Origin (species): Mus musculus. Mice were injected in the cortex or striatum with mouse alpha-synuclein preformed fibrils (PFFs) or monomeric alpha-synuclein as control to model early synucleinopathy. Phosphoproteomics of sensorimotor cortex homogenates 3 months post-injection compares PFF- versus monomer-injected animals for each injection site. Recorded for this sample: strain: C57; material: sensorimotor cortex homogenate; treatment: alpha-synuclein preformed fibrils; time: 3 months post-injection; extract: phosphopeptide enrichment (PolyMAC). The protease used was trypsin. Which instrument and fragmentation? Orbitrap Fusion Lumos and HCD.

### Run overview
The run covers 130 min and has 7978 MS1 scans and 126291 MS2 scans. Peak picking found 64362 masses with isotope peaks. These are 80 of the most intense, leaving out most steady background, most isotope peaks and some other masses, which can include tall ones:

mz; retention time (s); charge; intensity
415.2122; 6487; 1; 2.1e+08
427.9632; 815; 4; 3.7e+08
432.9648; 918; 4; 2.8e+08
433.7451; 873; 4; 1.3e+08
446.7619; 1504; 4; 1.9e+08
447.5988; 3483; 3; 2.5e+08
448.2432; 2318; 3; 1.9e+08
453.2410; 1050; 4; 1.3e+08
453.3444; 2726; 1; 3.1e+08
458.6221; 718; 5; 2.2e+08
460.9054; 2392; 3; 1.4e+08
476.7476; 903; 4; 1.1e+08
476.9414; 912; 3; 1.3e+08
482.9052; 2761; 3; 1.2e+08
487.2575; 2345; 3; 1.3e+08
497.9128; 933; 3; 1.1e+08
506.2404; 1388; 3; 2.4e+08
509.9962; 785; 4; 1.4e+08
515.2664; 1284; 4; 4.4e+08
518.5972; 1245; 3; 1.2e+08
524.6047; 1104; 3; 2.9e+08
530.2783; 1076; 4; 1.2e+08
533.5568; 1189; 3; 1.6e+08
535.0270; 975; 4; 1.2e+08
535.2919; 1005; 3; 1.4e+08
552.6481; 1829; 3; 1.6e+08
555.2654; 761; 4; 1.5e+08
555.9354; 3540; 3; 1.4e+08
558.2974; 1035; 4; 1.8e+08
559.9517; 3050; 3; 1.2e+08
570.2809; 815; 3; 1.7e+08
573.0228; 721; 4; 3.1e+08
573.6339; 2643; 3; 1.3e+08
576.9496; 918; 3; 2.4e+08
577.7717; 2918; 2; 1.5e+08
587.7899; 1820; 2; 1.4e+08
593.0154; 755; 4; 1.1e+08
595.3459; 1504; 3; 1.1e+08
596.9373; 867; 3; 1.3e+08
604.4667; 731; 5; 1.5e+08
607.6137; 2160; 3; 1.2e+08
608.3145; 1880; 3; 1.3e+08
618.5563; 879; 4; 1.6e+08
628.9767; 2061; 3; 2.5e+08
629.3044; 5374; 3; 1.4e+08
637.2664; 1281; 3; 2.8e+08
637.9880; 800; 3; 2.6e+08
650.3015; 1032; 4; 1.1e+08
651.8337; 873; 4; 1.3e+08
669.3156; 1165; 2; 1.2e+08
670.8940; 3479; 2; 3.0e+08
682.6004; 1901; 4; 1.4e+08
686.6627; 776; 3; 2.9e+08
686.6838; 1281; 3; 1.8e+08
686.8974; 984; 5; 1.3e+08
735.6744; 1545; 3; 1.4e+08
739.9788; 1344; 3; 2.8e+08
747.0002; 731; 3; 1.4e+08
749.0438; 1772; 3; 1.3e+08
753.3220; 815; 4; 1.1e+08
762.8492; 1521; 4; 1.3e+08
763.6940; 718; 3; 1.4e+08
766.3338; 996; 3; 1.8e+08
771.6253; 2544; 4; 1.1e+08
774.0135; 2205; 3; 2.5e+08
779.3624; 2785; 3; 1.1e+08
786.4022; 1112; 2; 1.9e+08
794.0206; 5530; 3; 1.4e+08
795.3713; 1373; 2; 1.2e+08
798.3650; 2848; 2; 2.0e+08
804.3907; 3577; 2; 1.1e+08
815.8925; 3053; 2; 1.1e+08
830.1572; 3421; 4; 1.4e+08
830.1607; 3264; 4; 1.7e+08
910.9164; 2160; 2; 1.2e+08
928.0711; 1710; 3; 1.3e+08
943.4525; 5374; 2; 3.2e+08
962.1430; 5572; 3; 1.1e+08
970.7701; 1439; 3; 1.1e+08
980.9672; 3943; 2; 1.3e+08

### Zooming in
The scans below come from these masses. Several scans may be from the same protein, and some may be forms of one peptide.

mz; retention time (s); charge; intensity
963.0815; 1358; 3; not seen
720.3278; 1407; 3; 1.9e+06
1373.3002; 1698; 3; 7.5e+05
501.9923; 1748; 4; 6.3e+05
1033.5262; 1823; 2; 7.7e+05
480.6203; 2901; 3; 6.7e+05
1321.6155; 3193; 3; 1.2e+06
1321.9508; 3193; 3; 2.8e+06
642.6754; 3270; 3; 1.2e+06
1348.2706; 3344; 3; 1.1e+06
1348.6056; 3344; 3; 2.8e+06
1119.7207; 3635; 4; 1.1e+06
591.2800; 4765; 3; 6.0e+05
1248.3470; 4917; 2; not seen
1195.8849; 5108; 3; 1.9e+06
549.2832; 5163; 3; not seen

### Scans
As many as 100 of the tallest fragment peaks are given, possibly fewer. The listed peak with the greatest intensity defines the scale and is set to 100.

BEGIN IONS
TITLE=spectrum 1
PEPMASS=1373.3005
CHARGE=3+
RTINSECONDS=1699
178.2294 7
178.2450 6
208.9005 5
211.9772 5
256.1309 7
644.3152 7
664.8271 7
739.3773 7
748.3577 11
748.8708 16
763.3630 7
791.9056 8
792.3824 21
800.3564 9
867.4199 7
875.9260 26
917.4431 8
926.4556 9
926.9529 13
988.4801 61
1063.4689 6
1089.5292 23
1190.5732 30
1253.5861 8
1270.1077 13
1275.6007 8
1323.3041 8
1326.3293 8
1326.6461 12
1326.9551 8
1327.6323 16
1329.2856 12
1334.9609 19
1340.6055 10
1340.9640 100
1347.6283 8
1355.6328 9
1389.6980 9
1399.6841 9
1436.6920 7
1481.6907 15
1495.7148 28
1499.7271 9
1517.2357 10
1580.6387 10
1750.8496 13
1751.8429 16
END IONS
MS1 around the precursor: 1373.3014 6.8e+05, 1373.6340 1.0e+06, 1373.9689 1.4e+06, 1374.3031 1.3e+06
Match: T[Phospho]QSEESRPQSLQQPATSTTETPASPAHTTPQTQNTSGR [35%] / TQS[Phospho]EESRPQSLQQPATSTTETPASPAHTTPQTQNTSGR [25%] / TQSEES[Phospho]RPQSLQQPATSTTETPASPAHTTPQTQNTSGR [20%] / TQSEESRPQS[Phospho]LQQPATSTTETPASPAHTTPQTQNTSGR [10%]
Localization is not certain.
Source protein: Cyclic AMP-dependent transcription factor ATF-2 (Atf2, P16951)
Fragment matches, taking the likeliest candidate: 763.3630 [y7] | 988.4801 [y9 +PQ] | 1089.5292 [y10 +T] | 1190.5732 [y11 +T] | 1327.6323 [y12 +H] | 1495.7148 [y14 +PA] | 748.3577 [y14^2] | 1750.8496 [y17 +PAS] | 875.9260 [y17^2] | 926.4556 [y18^2 +T] | 1270.1077 [y25^2] | 644.3152 [y6-H2O] | 867.4199 [y17-NH3^2] | 917.4431 [y18-H2O^2] | 800.3564 [b7-H3PO4] | 1481.6907 [b13-H3PO4] | 256.1309 [int. PAS] | 926.9529 [y18^2 M+1] | 1751.8429 [y17 M+1]

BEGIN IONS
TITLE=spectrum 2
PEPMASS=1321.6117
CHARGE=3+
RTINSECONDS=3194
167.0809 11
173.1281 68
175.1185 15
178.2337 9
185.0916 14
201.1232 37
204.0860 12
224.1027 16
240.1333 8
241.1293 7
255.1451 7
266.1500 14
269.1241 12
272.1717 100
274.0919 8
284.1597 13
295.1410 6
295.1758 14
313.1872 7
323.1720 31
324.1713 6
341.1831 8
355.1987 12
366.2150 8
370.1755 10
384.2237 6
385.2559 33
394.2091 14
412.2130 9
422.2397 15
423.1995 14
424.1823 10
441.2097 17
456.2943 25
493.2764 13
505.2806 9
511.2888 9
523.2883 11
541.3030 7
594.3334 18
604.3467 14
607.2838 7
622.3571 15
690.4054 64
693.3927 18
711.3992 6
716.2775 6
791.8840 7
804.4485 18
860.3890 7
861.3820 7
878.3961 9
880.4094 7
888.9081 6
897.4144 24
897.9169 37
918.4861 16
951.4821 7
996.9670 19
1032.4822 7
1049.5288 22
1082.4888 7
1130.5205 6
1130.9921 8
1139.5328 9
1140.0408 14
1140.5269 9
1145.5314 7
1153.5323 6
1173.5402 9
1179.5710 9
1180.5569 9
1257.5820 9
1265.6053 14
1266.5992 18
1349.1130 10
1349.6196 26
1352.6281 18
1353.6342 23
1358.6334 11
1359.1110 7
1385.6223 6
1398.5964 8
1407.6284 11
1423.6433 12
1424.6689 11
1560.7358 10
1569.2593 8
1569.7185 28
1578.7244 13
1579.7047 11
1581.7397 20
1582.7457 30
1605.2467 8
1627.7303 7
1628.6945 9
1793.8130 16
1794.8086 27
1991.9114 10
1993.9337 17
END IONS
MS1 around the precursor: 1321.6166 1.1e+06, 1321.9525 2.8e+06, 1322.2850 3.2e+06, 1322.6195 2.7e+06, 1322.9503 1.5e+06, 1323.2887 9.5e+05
Match: TVVGPSVAPGNTAPSPSSPTS[Phospho]PTPDGTASSEMNNPHAIPR [35%] / TVVGPSVAPGNTAPSPSS[Phospho]PTSPTPDGTASSEMNNPHAIPR [30%] / TVVGPSVAPGNTAPS[Phospho]PSSPTSPTPDGTASSEMNNPHAIPR [10%]
Localization is not certain.
Source protein: Protein numb homolog (Numb, Q9QZS3), if the peptide is right
Fragment matches, taking the likeliest candidate: 175.1185 [y1 +R] | 272.1717 [y2 +P] | 385.2559 [y3 +I] | 456.2943 [y4 +A] | 690.4054 [y6 +PH] | 804.4485 [y7 +N] | 918.4861 [y8 +N] | 1049.5288 [y9 +M] | 1265.6053 [y11 +SE] | 1352.6281 [y12 +S] | 1581.7397 [y15 +GTA] | 1793.8130 [y17 +PD] | 897.4144 [y17^2] | 1991.9114 [y19 +PT] | 201.1232 [b2 +TV] | 541.3030 [b6] | 711.3992 [b8 +VA] | 255.1451 [y2-NH3] | 394.2091 [y7-NH3^2] | 888.9081 [y17-NH3^2] | 1173.5402 [y23-H3PO4^2] | 1794.8086 [y36-H2O^2] | 523.2883 [b6-H2O] | 622.3571 [b7-H2O] | 693.3927 [b8-H2O] | 173.1281 [a2] | 167.0809 [int. PS-H2O] | 185.0916 [int. PS] | 266.1500 [int. PSV-H2O] | 269.1241 [int. PGN] | 284.1597 [int. PSV] | 341.1831 [int. VGPS] | 355.1987 [int. PSVA] | 441.2097 [int. PGNTA] | 897.9169 [y17^2 M+1] | 1266.5992 [y11 M+1] | 1353.6342 [y12 M+1] | 1582.7457 [y15 M+1]

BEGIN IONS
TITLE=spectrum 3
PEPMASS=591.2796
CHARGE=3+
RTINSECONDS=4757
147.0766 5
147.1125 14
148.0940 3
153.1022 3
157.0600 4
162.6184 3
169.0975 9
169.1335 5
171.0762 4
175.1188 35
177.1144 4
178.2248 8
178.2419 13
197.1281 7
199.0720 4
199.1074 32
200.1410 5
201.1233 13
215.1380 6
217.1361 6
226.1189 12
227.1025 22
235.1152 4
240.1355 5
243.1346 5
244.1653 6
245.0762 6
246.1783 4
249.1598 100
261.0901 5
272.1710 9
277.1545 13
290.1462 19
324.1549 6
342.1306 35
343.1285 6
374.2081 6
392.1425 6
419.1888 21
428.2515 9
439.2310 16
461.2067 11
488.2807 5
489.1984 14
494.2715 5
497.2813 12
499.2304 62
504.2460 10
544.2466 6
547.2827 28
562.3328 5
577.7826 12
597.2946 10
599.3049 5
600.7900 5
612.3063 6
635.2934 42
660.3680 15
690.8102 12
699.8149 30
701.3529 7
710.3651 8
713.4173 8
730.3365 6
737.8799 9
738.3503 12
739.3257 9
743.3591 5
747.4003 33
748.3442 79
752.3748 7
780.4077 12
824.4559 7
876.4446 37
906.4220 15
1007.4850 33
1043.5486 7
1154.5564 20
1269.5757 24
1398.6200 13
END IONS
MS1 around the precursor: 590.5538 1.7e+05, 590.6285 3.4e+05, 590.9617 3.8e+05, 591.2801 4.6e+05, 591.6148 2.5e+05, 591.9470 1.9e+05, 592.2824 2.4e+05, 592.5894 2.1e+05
Match: YLPEDFMESLKEDR [99%]
Source protein: Protein-tyrosine kinase 2-beta (Ptk2b, Q9QVP9)
Fragment matches: 175.1188 [y1 +R] | 290.1462 [y2 +D] | 419.1888 [y3 +E] | 547.2827 [y4 +K] | 660.3680 [y5 +L] | 747.4003 [y6 +S] | 876.4446 [y7 +E] | 1007.4850 [y8 +M] | 504.2460 [y8^2] | 1154.5564 [y9 +F] | 577.7826 [y9^2] | 1269.5757 [y10 +D] | 635.2934 [y10^2] | 1398.6200 [y11 +E] | 699.8149 [y11^2] | 748.3442 [y12^2 +P] | 499.2304 [y12^3] | 277.1545 [b2 +YL] | 374.2081 [b3 +P] | 690.8102 [y11-H2O^2] | 249.1598 [a2] | 199.1074 [int. PE-CO] | 201.1233 [int. SL] | 227.1025 [int. PE] | 245.0762 [int. ED] | 261.0901 [int. ME] | 342.1306 [int. PED] | 392.1425 [int. EDF] | 461.2067 [int. MESL] | 489.1984 [int. PEDF]

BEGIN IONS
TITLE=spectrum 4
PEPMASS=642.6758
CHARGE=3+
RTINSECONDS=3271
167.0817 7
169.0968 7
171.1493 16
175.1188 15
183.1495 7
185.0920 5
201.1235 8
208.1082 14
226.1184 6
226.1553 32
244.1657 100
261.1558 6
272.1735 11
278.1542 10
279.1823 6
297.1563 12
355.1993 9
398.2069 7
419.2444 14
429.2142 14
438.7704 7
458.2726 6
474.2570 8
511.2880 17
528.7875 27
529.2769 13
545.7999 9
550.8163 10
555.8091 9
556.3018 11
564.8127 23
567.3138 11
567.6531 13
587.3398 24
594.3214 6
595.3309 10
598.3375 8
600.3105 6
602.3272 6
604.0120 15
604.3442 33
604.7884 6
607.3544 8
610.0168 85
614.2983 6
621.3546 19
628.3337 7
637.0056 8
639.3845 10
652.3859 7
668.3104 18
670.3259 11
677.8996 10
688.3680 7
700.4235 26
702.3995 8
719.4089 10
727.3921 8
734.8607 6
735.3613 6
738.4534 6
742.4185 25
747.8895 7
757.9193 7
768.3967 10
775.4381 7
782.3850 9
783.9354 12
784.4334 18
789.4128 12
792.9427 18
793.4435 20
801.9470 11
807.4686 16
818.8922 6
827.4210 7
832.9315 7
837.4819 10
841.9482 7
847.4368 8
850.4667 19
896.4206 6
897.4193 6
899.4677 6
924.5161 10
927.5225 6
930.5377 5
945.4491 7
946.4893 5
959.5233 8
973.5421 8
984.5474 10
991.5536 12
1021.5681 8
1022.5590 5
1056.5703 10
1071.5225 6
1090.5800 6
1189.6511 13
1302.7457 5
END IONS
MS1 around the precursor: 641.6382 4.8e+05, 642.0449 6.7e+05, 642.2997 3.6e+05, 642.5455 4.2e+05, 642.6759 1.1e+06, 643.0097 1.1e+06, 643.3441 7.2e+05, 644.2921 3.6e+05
Match: KPAQTLVS[Phospho]PSHLLTEPK [99%]
Source protein: Coiled-coil and C2 domain-containing protein 1B (Cc2d1b, Q8BRN9)
Fragment matches: 244.1657 [y2 +PK] | 474.2570 [y4 +TE] | 587.3398 [y5 +L] | 700.4235 [y6 +L] | 837.4819 [y7 +H] | 419.2444 [y7^2] | 924.5161 [y8 +S] | 1021.5681 [y9 +P] | 511.2880 [y9^2] | 899.4677 [y16^2] | 226.1553 [b2 +KP] | 639.3845 [b6] | 738.4534 [b7 +V] | 355.1993 [y3-H2O] | 1090.5800 [y10-H3PO4] | 545.7999 [y10-H3PO4^2] | 1189.6511 [y11-H3PO4] | 595.3309 [y11-H3PO4^2] | 1302.7457 [y12-H3PO4] | 702.3995 [y13-H3PO4^2] | 801.9470 [y15-H3PO4^2] | 850.4667 [y16-H3PO4^2] | 279.1823 [b3-H2O] | 807.4686 [b8-H3PO4] | 991.5536 [b10-H3PO4] | 1071.5225 [b10-H2O] | 564.8127 [b11-H3PO4^2] | 621.3546 [b12-H3PO4^2] | 677.8996 [b13-H3PO4^2] | 768.3967 [b14-H2O^2] | 792.9427 [b15-H3PO4^2] | 832.9315 [b15-H2O^2] | 610.0168 [parent-H3PO4^3] | 637.0056 [parent-NH3^3] | 167.0817 [int. PS-H2O] | 169.0968 [int. PA] | 185.0920 [int. PS] | 297.1563 [int. PAQ] | 398.2069 [int. PAQT] | 793.4435 [b15-H3PO4^2 M+1]
Another precursor seems to contribute: DIPGLTDTTVPR [z=2] - 175.1188 [y1] | 272.1735 [y2] | 688.3680 [y6] | 789.4128 [y7] | 959.5233 [y9] | 1056.5703 [y10]

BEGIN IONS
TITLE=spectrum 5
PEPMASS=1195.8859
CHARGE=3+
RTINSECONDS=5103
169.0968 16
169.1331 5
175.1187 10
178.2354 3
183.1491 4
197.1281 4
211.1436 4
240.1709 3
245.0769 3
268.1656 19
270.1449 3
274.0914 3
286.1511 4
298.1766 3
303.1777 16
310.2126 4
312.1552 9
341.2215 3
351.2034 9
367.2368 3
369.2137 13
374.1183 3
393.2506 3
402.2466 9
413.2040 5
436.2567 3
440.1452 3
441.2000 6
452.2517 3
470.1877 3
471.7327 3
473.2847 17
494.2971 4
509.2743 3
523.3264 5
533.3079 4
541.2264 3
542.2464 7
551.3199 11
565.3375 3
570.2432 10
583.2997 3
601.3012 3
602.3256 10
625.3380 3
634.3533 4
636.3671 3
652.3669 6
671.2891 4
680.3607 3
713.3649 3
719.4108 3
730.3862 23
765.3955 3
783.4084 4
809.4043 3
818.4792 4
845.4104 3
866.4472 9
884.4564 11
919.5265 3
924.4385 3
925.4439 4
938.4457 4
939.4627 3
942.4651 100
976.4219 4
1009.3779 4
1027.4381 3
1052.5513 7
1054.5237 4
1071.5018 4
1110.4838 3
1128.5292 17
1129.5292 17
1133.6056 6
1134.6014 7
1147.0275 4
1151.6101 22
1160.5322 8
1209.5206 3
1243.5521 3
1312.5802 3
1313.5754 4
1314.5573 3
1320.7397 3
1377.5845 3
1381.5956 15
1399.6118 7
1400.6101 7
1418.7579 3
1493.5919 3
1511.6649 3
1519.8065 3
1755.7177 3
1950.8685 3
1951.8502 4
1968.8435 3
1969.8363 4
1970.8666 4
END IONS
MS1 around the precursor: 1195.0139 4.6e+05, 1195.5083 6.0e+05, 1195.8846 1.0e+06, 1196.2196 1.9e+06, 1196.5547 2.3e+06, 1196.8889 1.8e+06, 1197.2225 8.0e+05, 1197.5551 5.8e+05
Match: GPSPLVTMTPAVPAVTPVDEESS[Phospho]DGEPDQEAVQR [60%] / GPSPLVTMTPAVPAVTPVDEES[Phospho]SDGEPDQEAVQR [35%]
Localization is not certain.
Source protein: Serine/threonine-protein kinase SIK3 (Sik3, Q6P4S6)
Fragment matches, taking the likeliest candidate: 175.1187 [y1 +R] | 303.1777 [y2 +Q] | 402.2466 [y3 +V] | 473.2847 [y4 +A] | 602.3256 [y5 +E] | 730.3862 [y6 +Q] | 845.4104 [y7 +D] | 942.4651 [y8 +P] | 471.7327 [y8^2] | 1071.5018 [y9 +E] | 1128.5292 [y10 +G] | 1243.5521 [y11 +D] | 452.2517 [b5] | 551.3199 [b6 +V] | 652.3669 [b7 +T] | 783.4084 [b8 +M] | 884.4564 [b9 +T] | 1052.5513 [b11 +PA] | 1151.6101 [b12 +V] | 1418.7579 [b15 +PAV] | 1519.8065 [b16 +T] | 286.1511 [y2-NH3] | 713.3649 [y6-NH3] | 925.4439 [y8-NH3] | 1312.5802 [y12-H3PO4] | 1399.6118 [y13-H3PO4] | 1968.8435 [y18-H3PO4] | 533.3079 [b6-H2O] | 634.3533 [b7-H2O] | 765.3955 [b8-H2O] | 866.4472 [b9-H2O] | 1133.6056 [b12-H2O] | 523.3264 [a6] | 169.0968 [int. PA] | 169.1331 [int. VP-CO] | 183.1491 [int. PL-CO] | 197.1281 [int. VP] | 211.1436 [int. PL] | 245.0769 [int. DE] | 268.1656 [int. PAV] | 270.1449 [int. TPA] | 298.1766 [int. SPL] | 310.2126 [int. PLV] | 312.1552 [int. PVD] | 367.2368 [int. VPAV] | 369.2137 [int. TPAV] | 374.1183 [int. DEE] | 413.2040 [int. TPVD] | 436.2567 [int. PAVPA] | 441.2000 [int. PVDE] | 470.1877 [int. EPDQ] | 494.2971 [int. PSPLV] | 541.2264 [int. PDQEA] | 565.3375 [int. PAVTPV] | 570.2432 [int. PVDEE] | 1129.5292 [y10 M+1] | 1134.6014 [b12-H2O M+1] | 1313.5754 [y12-H3PO4 M+1] | 1400.6101 [y13-H3PO4 M+1] | 1969.8363 [y18-H3PO4 M+1]

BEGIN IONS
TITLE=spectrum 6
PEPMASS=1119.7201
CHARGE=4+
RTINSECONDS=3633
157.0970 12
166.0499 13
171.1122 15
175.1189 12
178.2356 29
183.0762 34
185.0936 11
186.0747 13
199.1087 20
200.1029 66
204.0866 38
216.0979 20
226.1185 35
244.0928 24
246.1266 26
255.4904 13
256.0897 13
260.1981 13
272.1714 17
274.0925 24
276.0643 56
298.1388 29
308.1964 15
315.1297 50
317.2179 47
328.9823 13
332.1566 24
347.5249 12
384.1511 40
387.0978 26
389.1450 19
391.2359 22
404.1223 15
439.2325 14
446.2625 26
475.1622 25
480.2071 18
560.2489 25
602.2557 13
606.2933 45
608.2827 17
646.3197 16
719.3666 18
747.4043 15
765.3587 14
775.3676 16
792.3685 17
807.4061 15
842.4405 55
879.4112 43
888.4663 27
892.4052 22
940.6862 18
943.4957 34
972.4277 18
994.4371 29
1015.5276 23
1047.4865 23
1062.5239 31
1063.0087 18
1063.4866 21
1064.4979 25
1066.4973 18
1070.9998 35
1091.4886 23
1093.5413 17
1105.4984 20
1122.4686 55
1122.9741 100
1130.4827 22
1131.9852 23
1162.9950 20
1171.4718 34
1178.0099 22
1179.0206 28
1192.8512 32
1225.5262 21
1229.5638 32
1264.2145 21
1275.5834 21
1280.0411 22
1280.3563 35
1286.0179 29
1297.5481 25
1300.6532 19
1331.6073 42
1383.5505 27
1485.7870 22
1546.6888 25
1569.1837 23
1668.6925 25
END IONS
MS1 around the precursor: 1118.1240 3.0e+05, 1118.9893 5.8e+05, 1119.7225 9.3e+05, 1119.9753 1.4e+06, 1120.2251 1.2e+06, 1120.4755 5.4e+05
Match: AQDC[Carbamidomethyl]ISQGPSPTPTHGYAHQPPLMHS[Phospho]ESMEEDC[Carbamidomethyl]LC[Carbamidomethyl]EGLK selected as M+1 [35%] / AQDC[Carbamidomethyl]ISQGPSPTPTHGYAHQPPLMHSES[Phospho]MEEDC[Carbamidomethyl]LC[Carbamidomethyl]EGLK selected as M+1 [35%] / AQDC[Carbamidomethyl]ISQGPS[Phospho]PTPTHGYAHQPPLMHSESMEEDC[Carbamidomethyl]LC[Carbamidomethyl]EGLK selected as M+1 [5%]
Localization is not certain.
Source protein: Serine/threonine-protein kinase SIK3 (Sik3, Q6P4S6), if the peptide is right
Fragment matches, taking the likeliest candidate: 260.1981 [y2 +LK] | 317.2179 [y3 +G] | 446.2625 [y4 +E] | 606.2933 [y5 +C[Carbamidomethyl]] | 719.3666 [y6 +L] | 879.4112 [y7 +C[Carbamidomethyl]] | 994.4371 [y8 +D] | 1383.5505 [y11 +MEE] | 1171.4718 [y19^2] | 200.1029 [b2 +AQ] | 315.1297 [b3 +D] | 475.1622 [b4 +C[Carbamidomethyl]] | 1122.4686 [y19-H3PO4^2] | 183.0762 [b2-NH3] | 1225.5262 [b12-NH3] | 308.1964 [int. PPL] | 404.1223 [int. QDC[Carbamidomethyl]] | 1122.9741 [y19-H3PO4^2 M+1]

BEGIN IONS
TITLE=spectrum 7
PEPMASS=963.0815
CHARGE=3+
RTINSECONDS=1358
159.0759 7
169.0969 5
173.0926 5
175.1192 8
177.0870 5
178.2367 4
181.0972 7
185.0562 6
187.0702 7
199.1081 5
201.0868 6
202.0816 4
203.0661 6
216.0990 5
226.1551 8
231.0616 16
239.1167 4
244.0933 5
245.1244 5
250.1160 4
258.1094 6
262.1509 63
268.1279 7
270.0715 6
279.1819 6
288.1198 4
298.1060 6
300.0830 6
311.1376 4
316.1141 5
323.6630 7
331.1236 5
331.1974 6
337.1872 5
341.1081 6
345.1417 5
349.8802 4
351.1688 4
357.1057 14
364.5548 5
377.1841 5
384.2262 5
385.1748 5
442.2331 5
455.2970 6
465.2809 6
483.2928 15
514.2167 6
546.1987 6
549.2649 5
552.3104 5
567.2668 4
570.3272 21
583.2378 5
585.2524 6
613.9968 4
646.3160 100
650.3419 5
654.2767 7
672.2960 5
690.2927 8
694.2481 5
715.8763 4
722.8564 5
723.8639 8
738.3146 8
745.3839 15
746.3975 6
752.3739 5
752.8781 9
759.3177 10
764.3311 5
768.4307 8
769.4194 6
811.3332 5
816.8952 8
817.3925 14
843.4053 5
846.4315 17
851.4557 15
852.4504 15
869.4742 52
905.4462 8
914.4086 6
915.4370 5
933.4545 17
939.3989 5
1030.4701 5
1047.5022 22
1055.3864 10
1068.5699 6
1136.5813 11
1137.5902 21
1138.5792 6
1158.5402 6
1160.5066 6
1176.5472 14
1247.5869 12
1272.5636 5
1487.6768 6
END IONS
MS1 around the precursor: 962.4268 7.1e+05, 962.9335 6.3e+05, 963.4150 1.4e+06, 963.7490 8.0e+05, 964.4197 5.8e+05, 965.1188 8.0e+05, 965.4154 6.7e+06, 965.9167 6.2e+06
Match: DDSGAEDNVDTHQQQAENSTVPTADSR [90%]
Source protein: RING finger and SPRY domain-containing protein 1 (Rspry1, Q8BVR6)
Fragment matches: 175.1192 [y1 +R] | 262.1509 [y2 +S] | 549.2649 [y5 +TAD] | 646.3160 [y6 +P] | 323.6630 [y6^2] | 745.3839 [y7 +V] | 846.4315 [y8 +T] | 1047.5022 [y10 +NS] | 1176.5472 [y11 +E] | 1247.5869 [y12 +A] | 231.0616 [b2 +DD] | 245.1244 [y2-NH3] | 216.0990 [y4-NH3^2] | 1158.5402 [y11-H2O] | 300.0830 [b3-H2O] | 357.1057 [b4-H2O] | 203.0661 [a2] | 258.1094 [int. GAE] | 288.1198 [int. TAD] | 298.1060 [int. AED-H2O] | 316.1141 [int. AED] | 331.1236 [int. ENS] | 345.1417 [int. SGAE] | 385.1748 [int. PTAD]

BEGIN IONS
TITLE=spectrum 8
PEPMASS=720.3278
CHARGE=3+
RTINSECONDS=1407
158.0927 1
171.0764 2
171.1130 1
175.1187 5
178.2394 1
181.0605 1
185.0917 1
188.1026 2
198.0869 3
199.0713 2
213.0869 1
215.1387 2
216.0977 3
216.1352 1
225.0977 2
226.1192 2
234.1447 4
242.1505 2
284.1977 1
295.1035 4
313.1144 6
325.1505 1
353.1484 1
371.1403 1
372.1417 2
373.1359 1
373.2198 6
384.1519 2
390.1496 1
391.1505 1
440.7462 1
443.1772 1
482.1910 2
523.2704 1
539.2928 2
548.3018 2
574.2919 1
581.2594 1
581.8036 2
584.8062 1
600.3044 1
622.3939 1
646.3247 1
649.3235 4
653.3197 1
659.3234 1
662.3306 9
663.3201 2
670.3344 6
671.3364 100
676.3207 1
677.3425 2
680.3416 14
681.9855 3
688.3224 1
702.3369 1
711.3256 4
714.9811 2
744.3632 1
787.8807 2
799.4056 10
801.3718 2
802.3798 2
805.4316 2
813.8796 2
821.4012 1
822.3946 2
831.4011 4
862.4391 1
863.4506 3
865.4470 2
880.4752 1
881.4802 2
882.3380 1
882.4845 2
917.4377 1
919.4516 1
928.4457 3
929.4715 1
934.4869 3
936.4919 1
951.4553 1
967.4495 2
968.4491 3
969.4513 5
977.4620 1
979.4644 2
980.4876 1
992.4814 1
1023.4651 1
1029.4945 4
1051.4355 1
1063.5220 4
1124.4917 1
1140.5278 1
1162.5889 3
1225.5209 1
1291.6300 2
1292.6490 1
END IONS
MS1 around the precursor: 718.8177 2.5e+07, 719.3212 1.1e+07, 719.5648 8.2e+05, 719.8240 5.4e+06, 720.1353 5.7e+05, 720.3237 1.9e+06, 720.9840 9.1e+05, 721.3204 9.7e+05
Match: no reliable match

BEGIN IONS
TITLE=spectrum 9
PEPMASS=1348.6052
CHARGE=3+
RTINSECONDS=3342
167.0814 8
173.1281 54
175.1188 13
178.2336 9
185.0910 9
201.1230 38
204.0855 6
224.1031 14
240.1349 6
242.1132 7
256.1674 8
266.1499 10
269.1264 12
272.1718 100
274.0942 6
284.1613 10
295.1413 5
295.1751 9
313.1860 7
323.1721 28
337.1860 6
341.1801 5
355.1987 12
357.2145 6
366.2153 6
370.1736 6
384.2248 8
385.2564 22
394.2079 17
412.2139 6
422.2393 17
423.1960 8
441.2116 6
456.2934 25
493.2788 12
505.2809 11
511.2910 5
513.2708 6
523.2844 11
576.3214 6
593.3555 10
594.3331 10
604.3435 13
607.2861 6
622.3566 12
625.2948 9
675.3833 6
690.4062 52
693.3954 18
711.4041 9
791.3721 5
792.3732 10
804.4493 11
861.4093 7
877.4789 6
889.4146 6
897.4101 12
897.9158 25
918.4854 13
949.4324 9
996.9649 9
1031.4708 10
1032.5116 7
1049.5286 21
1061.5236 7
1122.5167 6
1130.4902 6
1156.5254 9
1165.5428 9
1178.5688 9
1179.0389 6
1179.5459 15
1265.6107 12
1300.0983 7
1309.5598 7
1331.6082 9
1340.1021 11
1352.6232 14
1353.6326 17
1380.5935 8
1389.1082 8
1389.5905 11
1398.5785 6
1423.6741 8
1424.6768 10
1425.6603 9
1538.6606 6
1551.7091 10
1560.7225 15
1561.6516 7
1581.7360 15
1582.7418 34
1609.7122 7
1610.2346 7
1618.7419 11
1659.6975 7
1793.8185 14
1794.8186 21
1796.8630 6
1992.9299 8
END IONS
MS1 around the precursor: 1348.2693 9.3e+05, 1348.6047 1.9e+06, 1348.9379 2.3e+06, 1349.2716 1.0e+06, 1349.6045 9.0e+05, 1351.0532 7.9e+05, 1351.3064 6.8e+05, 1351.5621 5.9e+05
Match: TVVGPSVAPGNTAPS[Phospho]PSSPTS[Phospho]PTPDGTASSEMNNPHAIPR selected as M+1 [20%] / TVVGPSVAPGNTAPSPSS[Phospho]PTS[Phospho]PTPDGTASSEMNNPHAIPR selected as M+1 [10%] / TVVGPSVAPGNT[Phospho]APSPSSPTS[Phospho]PTPDGTASSEMNNPHAIPR selected as M+1 [10%] / TVVGPSVAPGNTAPS[Phospho]PSS[Phospho]PTSPTPDGTASSEMNNPHAIPR selected as M+1 [5%]
Localization is not certain.
Source protein: Protein numb homolog (Numb, Q9QZS3), if the peptide is right
Fragment matches, taking the likeliest candidate: 175.1188 [y1 +R] | 272.1718 [y2 +P] | 385.2564 [y3 +I] | 456.2934 [y4 +A] | 593.3555 [y5 +H] | 690.4062 [y6 +P] | 804.4493 [y7 +N] | 918.4854 [y8 +N] | 1049.5286 [y9 +M] | 1178.5688 [y10 +E] | 1265.6107 [y11 +S] | 1352.6232 [y12 +S] | 1423.6741 [y13 +A] | 1581.7360 [y15 +GT] | 791.3721 [y15^2] | 1793.8185 [y17 +PD] | 897.4101 [y17^2] | 1130.4902 [y21^2] | 201.1230 [b2 +TV] | 357.2145 [b4 +VG] | 711.4041 [b8] | 576.3214 [y5-NH3] | 337.1860 [y6-NH3^2] | 394.2079 [y7-NH3^2] | 1032.5116 [y9-NH3] | 1794.8186 [y36-H3PO4^2] | 523.2844 [b6-H2O] | 622.3566 [b7-H2O] | 693.3954 [b8-H2O] | 173.1281 [a2] | 167.0814 [int. PS-H2O] | 185.0910 [int. PS] | 224.1031 [int. GPS-H2O] | 242.1132 [int. GPS] | 256.1674 [int. VVG] | 266.1499 [int. PSV-H2O] | 269.1264 [int. PGN] | 284.1613 [int. PSV] | 341.1801 [int. VGPS] | 355.1987 [int. PSVA] | 370.1736 [int. PGNT] | 441.2116 [int. PGNTA] | 897.9158 [y17^2 M+1] | 1353.6326 [y12 M+1] | 1424.6768 [y13 M+1] | 1582.7418 [y15 M+1]

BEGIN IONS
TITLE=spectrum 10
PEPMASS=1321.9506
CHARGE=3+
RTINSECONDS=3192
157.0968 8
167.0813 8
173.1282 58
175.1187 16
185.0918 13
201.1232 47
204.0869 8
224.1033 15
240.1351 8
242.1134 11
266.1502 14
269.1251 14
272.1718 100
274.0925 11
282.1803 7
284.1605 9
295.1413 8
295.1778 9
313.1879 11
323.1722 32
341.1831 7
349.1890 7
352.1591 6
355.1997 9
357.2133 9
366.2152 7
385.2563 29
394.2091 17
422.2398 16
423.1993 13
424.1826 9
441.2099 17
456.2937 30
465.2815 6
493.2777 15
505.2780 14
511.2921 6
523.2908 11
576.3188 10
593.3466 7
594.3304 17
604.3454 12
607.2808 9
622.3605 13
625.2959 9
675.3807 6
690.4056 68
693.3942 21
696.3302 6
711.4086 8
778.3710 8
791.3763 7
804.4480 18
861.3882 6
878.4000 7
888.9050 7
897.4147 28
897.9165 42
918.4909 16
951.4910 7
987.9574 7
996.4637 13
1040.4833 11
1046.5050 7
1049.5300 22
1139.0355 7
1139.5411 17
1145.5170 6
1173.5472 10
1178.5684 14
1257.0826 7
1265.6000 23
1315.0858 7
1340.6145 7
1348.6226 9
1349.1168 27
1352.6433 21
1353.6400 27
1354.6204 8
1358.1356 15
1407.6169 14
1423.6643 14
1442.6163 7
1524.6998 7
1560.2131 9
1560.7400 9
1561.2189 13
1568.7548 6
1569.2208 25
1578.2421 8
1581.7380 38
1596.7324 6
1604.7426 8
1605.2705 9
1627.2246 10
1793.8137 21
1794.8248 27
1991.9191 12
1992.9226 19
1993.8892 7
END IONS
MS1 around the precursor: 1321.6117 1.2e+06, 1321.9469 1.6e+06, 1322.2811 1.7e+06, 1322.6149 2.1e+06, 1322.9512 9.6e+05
Match: TVVGPSVAPGNTAPSPSS[Phospho]PTSPTPDGTASSEMNNPHAIPR selected as M+1 [50%] / TVVGPSVAPGNTAPS[Phospho]PSSPTSPTPDGTASSEMNNPHAIPR selected as M+1 [25%] / TVVGPSVAPGNT[Phospho]APSPSSPTSPTPDGTASSEMNNPHAIPR selected as M+1 [10%]
Localization is not certain.
Source protein: Protein numb homolog (Numb, Q9QZS3)
Fragment matches, taking the likeliest candidate: 175.1187 [y1 +R] | 272.1718 [y2 +P] | 385.2563 [y3 +I] | 456.2937 [y4 +A] | 593.3466 [y5 +H] | 690.4056 [y6 +P] | 804.4480 [y7 +N] | 918.4909 [y8 +N] | 1049.5300 [y9 +M] | 1178.5684 [y10 +E] | 1265.6000 [y11 +S] | 1352.6433 [y12 +S] | 1423.6643 [y13 +A] | 1524.6998 [y14 +T] | 1581.7380 [y15 +G] | 791.3763 [y15^2] | 1793.8137 [y17 +PD] | 897.4147 [y17^2] | 1991.9191 [y19 +PT] | 996.4637 [y19^2] | 1139.0355 [y22^2 +PTS] | 201.1232 [b2 +TV] | 357.2133 [b4 +VG] | 711.4086 [b8] | 576.3188 [y5-NH3] | 394.2091 [y7-NH3^2] | 888.9050 [y17-NH3^2] | 987.9574 [y19-NH3^2] | 1173.5472 [y23-H3PO4^2] | 1794.8248 [y36-H2O^2] | 282.1803 [b3-H2O] | 523.2908 [b6-H2O] | 622.3605 [b7-H2O] | 693.3942 [b8-H2O] | 173.1282 [a2] | 157.0968 [int. VG] | 167.0813 [int. PS-H2O] | 185.0918 [int. PS] | 224.1033 [int. GPS-H2O] | 242.1134 [int. GPS] | 266.1502 [int. PSV-H2O] | 269.1251 [int. PGN] | 284.1605 [int. PSV] | 341.1831 [int. VGPS] | 355.1997 [int. PSVA] | 441.2099 [int. PGNTA] | 897.9165 [y17^2 M+1] | 1139.5411 [y22^2 M+1] | 1353.6400 [y12 M+1] | 1992.9226 [y19 M+1]

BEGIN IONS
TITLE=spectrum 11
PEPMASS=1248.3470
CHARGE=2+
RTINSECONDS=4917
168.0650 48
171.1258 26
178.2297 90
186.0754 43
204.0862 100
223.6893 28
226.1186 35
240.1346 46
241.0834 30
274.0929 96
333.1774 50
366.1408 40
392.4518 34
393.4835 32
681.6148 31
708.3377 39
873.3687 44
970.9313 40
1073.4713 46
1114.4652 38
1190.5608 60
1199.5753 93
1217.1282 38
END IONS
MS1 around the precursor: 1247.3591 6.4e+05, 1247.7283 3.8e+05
Match: no confident match

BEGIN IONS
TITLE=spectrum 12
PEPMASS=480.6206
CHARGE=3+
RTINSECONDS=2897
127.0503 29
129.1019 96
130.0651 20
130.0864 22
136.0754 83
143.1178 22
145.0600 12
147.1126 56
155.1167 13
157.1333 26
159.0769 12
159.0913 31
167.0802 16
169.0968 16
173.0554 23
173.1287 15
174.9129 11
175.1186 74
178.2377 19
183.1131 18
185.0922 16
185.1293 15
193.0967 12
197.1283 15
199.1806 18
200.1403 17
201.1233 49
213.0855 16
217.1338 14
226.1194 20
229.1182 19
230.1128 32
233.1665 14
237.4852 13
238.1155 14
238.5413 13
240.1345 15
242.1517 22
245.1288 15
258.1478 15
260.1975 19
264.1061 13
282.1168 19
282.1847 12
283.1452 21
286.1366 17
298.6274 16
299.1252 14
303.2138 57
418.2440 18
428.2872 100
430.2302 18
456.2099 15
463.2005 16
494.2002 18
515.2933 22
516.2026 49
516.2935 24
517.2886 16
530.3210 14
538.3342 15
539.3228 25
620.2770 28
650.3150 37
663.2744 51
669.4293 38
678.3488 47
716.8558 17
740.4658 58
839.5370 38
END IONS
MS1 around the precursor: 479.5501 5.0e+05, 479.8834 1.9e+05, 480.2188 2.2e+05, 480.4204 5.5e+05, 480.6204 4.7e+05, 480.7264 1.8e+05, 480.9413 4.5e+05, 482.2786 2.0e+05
Match: none found

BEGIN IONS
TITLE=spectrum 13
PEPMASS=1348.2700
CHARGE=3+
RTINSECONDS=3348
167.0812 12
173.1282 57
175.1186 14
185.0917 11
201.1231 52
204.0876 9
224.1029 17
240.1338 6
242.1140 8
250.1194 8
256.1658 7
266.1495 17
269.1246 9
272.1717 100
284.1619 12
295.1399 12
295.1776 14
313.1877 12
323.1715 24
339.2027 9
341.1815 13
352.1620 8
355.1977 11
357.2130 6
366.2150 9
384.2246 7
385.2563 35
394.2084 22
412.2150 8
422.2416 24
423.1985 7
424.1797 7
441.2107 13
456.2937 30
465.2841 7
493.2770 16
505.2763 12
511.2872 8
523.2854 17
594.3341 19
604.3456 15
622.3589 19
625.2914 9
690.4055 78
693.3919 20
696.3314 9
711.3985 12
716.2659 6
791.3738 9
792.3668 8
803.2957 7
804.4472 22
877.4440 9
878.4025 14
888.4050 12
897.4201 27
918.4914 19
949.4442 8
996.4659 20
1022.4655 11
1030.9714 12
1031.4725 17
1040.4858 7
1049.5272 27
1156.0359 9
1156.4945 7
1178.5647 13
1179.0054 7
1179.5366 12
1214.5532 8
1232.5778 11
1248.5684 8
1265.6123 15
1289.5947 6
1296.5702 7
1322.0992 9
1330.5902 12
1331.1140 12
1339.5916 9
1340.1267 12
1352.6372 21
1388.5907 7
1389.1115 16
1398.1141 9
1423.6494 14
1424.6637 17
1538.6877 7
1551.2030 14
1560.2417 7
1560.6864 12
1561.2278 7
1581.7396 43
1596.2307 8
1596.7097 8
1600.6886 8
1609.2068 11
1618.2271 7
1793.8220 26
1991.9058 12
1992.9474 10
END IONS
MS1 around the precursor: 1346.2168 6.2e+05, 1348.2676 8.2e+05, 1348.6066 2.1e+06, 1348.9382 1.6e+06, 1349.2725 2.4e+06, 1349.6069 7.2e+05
Match: TVVGPSVAPGNTAPS[Phospho]PSSPTS[Phospho]PTPDGTASSEMNNPHAIPR [40%] / TVVGPSVAPGNT[Phospho]APSPSSPTS[Phospho]PTPDGTASSEMNNPHAIPR [25%] / TVVGPSVAPGNTAPSPSS[Phospho]PTS[Phospho]PTPDGTASSEMNNPHAIPR [20%] / TVVGPSVAPGNTAPSPS[Phospho]SPTS[Phospho]PTPDGTASSEMNNPHAIPR [5%]
Localization is not certain.
Source protein: Protein numb homolog (Numb, Q9QZS3)
Fragment matches, taking the likeliest candidate: 175.1186 [y1 +R] | 272.1717 [y2 +P] | 385.2563 [y3 +I] | 456.2937 [y4 +A] | 690.4055 [y6 +PH] | 804.4472 [y7 +N] | 918.4914 [y8 +N] | 1049.5272 [y9 +M] | 1178.5647 [y10 +E] | 1265.6123 [y11 +S] | 1352.6372 [y12 +S] | 1581.7396 [y15 +GTA] | 791.3738 [y15^2] | 1793.8220 [y17 +PD] | 897.4201 [y17^2] | 1991.9058 [y19 +PT] | 996.4659 [y19^2] | 1179.0054 [y22^2 +PTS[Phospho]] | 201.1231 [b2 +TV] | 357.2130 [b4 +VG] | 711.3985 [b8] | 394.2084 [y7-NH3^2] | 1248.5684 [y11-NH3] | 888.4050 [y17-H2O^2] | 1030.9714 [y20-H3PO4^2] | 339.2027 [b4-H2O] | 523.2854 [b6-H2O] | 622.3589 [b7-H2O] | 693.3919 [b8-H2O] | 173.1282 [a2] | 167.0812 [int. PS-H2O] | 185.0917 [int. PS] | 224.1029 [int. GPS-H2O] | 242.1140 [int. GPS] | 256.1658 [int. VVG] | 266.1495 [int. PSV-H2O] | 269.1246 [int. PGN] | 284.1619 [int. PSV] | 341.1815 [int. VGPS] | 355.1977 [int. PSVA] | 441.2107 [int. PGNTA] | 1031.4725 [y20-H3PO4^2 M+1]

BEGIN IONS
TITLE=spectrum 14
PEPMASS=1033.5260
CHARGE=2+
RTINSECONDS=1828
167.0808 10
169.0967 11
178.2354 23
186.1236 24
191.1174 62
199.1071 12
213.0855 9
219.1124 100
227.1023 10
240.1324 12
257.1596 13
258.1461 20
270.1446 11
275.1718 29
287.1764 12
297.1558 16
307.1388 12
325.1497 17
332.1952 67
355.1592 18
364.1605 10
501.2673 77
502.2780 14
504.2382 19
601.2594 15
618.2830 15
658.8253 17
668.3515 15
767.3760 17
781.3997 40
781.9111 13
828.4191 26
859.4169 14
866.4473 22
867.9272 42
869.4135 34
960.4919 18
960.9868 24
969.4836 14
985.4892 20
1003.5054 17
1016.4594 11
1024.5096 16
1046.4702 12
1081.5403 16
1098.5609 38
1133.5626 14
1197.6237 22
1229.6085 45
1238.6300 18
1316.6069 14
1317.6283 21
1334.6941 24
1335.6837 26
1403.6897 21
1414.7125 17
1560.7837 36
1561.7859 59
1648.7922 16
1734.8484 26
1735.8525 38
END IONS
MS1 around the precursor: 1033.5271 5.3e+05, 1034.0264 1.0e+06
Match: AFLSSPEHVNRPINGN[Deamidated]GKQ [85%]
Source protein: Glutathione S-transferase P 1 (Gstp1, P19157) (or a close relative)
Fragment matches: 275.1718 [y2 +KQ] | 504.2382 [y5 +GN[Deamidated]G] | 618.2830 [y6 +N] | 828.4191 [y8 +PI] | 1098.5609 [y10 +NR] | 1197.6237 [y11 +V] | 1334.6941 [y12 +H] | 1560.7837 [y14 +PE] | 219.1124 [b2 +AF] | 332.1952 [b3 +L] | 869.4135 [b8] | 1238.6300 [b11 +VNR] | 1335.6837 [b12 +P] | 668.3515 [b12^2] | 781.9111 [b14^2 +IN] | 1734.8484 [b16 +GN[Deamidated]] | 867.9272 [b16^2] | 960.4919 [b18^2 +GK] | 257.1596 [y2-H2O] | 258.1461 [y2-NH3] | 601.2594 [y6-NH3] | 1081.5403 [y10-NH3] | 859.4169 [b16-NH3^2] | 191.1174 [a2] | 1024.5096 [parent-H2O^2] | 186.1236 [int. GK] | 199.1071 [int. PE-CO] | 227.1023 [int. PE] | 364.1605 [int. PEH] | 960.9868 [b18^2 M+1] | 1561.7859 [y14 M+1] | 1735.8525 [b16 M+1]

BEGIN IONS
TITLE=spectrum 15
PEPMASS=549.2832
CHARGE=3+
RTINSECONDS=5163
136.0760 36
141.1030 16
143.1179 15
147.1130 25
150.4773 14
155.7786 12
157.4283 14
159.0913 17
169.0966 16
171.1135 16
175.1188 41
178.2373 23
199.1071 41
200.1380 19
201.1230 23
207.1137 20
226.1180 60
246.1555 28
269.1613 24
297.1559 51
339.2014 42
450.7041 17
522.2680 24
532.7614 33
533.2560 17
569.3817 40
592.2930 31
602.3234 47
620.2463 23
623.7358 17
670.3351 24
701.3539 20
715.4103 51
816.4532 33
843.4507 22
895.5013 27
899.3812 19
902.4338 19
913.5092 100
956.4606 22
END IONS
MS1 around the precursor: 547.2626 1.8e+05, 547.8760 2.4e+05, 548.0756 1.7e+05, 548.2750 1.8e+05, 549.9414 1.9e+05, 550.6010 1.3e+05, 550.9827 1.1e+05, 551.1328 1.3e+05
Match: NS[Phospho]LPQIPTLNLEAR [99%]
Source protein: Protein-tyrosine kinase 2-beta (Ptk2b, Q9QVP9)
Fragment matches: 175.1188 [y1 +R] | 246.1555 [y2 +A] | 602.3234 [y5 +NLE] | 715.4103 [y6 +L] | 816.4532 [y7 +T] | 913.5092 [y8 +P] | 620.2463 [b5] | 895.5013 [y8-H2O] | 297.1559 [b3-H3PO4] | 522.2680 [b5-H3PO4] | 339.2014 [int. LPQ]

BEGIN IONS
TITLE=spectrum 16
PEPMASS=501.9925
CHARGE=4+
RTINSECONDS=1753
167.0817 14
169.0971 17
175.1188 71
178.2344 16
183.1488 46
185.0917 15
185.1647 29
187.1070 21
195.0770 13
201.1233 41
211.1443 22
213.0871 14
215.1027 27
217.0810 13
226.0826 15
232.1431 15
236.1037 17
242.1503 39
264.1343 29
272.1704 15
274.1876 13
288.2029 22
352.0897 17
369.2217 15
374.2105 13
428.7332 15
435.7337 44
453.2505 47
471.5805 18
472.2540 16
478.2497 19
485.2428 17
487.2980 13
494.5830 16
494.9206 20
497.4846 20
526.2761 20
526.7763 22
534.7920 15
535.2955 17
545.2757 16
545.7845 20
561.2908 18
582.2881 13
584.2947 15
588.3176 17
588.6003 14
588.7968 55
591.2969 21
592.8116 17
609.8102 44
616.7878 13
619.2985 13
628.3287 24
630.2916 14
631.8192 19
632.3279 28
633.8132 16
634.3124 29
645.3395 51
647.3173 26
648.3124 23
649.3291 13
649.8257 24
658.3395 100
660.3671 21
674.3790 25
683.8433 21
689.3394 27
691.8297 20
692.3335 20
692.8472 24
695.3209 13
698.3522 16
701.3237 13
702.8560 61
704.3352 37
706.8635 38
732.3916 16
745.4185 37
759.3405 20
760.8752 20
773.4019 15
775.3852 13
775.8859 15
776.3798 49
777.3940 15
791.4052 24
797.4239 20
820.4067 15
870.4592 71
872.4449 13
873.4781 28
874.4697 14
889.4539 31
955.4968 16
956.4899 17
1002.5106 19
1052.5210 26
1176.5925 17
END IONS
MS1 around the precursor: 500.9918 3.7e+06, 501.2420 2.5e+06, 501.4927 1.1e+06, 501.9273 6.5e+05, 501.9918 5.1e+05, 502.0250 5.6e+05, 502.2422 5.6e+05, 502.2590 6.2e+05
Match: IQPSS[Phospho]PPPNHPSNHLFR [80%] / IQPS[Phospho]SPPPNHPSNHLFR [15%]
Localization is not certain.
Source protein: Serine/threonine-protein kinase SIK3 (Sik3, Q6P4S6)
Fragment matches, taking the likeliest candidate: 175.1188 [y1 +R] | 773.4019 [y6] | 870.4592 [y7 +P] | 435.7337 [y7^2] | 561.2908 [y9^2 +NH] | 609.8102 [y10^2 +P] | 658.3395 [y11^2 +P] | 706.8635 [y12^2 +P] | 471.5805 [y12^3] | 588.6003 [y15^3 +PSS[Phospho]] | 242.1503 [b2 +IQ] | 616.7878 [b11^2] | 649.3291 [y11-H2O^2] | 649.8257 [y11-NH3^2] | 698.3522 [y12-NH3^2] | 497.4846 [parent-H2O^4] | 352.0897 [int. PSS[Phospho]]

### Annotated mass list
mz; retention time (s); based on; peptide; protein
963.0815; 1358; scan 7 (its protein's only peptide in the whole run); DDSGAEDNVDTHQQQAENSTVPTADSR; Rspry1 (rests on one peptide)
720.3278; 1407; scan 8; no label; -
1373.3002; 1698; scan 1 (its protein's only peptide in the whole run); T[Phospho]QSEESRPQSLQQPATSTTETPASPAHTTPQTQNTSGR (site uncertain); Atf2 (rests on one peptide)
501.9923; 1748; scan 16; IQPSS[Phospho]PPPNHPSNHLFR (site uncertain); Sik3
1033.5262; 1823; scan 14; AFLSSPEHVNRPINGN[Deamidated]GKQ; Gstp1 (or a close relative)
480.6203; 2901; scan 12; no label; -
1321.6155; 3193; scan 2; TVVGPSVAPGNTAPSPSSPTS[Phospho]PTPDGTASSEMNNPHAIPR (only a guess); Numb, if the peptide is right
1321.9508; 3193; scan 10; TVVGPSVAPGNTAPSPSS[Phospho]PTSPTPDGTASSEMNNPHAIPR selected as M+1 (site uncertain); Numb
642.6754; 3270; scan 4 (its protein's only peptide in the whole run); KPAQTLVS[Phospho]PSHLLTEPK; Cc2d1b (rests on one peptide)
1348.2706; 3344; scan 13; TVVGPSVAPGNTAPS[Phospho]PSSPTS[Phospho]PTPDGTASSEMNNPHAIPR (site uncertain); Numb
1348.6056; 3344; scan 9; TVVGPSVAPGNTAPS[Phospho]PSSPTS[Phospho]PTPDGTASSEMNNPHAIPR selected as M+1 (only a guess); Numb, if the peptide is right
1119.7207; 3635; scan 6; AQDC[Carbamidomethyl]ISQGPSPTPTHGYAHQPPLMHS[Phospho]ESMEEDC[Carbamidomethyl]LC[Carbamidomethyl]EGLK selected as M+1 (only a guess); Sik3, if the peptide is right
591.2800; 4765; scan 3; YLPEDFMESLKEDR; Ptk2b
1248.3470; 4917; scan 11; no label; -
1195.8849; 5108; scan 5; GPSPLVTMTPAVPAVTPVDEESS[Phospho]DGEPDQEAVQR (site uncertain); Sik3
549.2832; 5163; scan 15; NS[Phospho]LPQIPTLNLEAR; Ptk2b

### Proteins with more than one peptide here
- Scans 3 and 15: 2 peptides of Protein-tyrosine kinase 2-beta (Ptk2b, Q9QVP9). These scans cover residues 135-148 and 374-387 of its 1009 residues.
- Scans 5 and 16: 2 peptides of Serine/threonine-protein kinase SIK3 (Sik3, Q6P4S6). These scans cover residues 570-603 and 775-791 of its 1369 residues. Scan 6 may belong here too.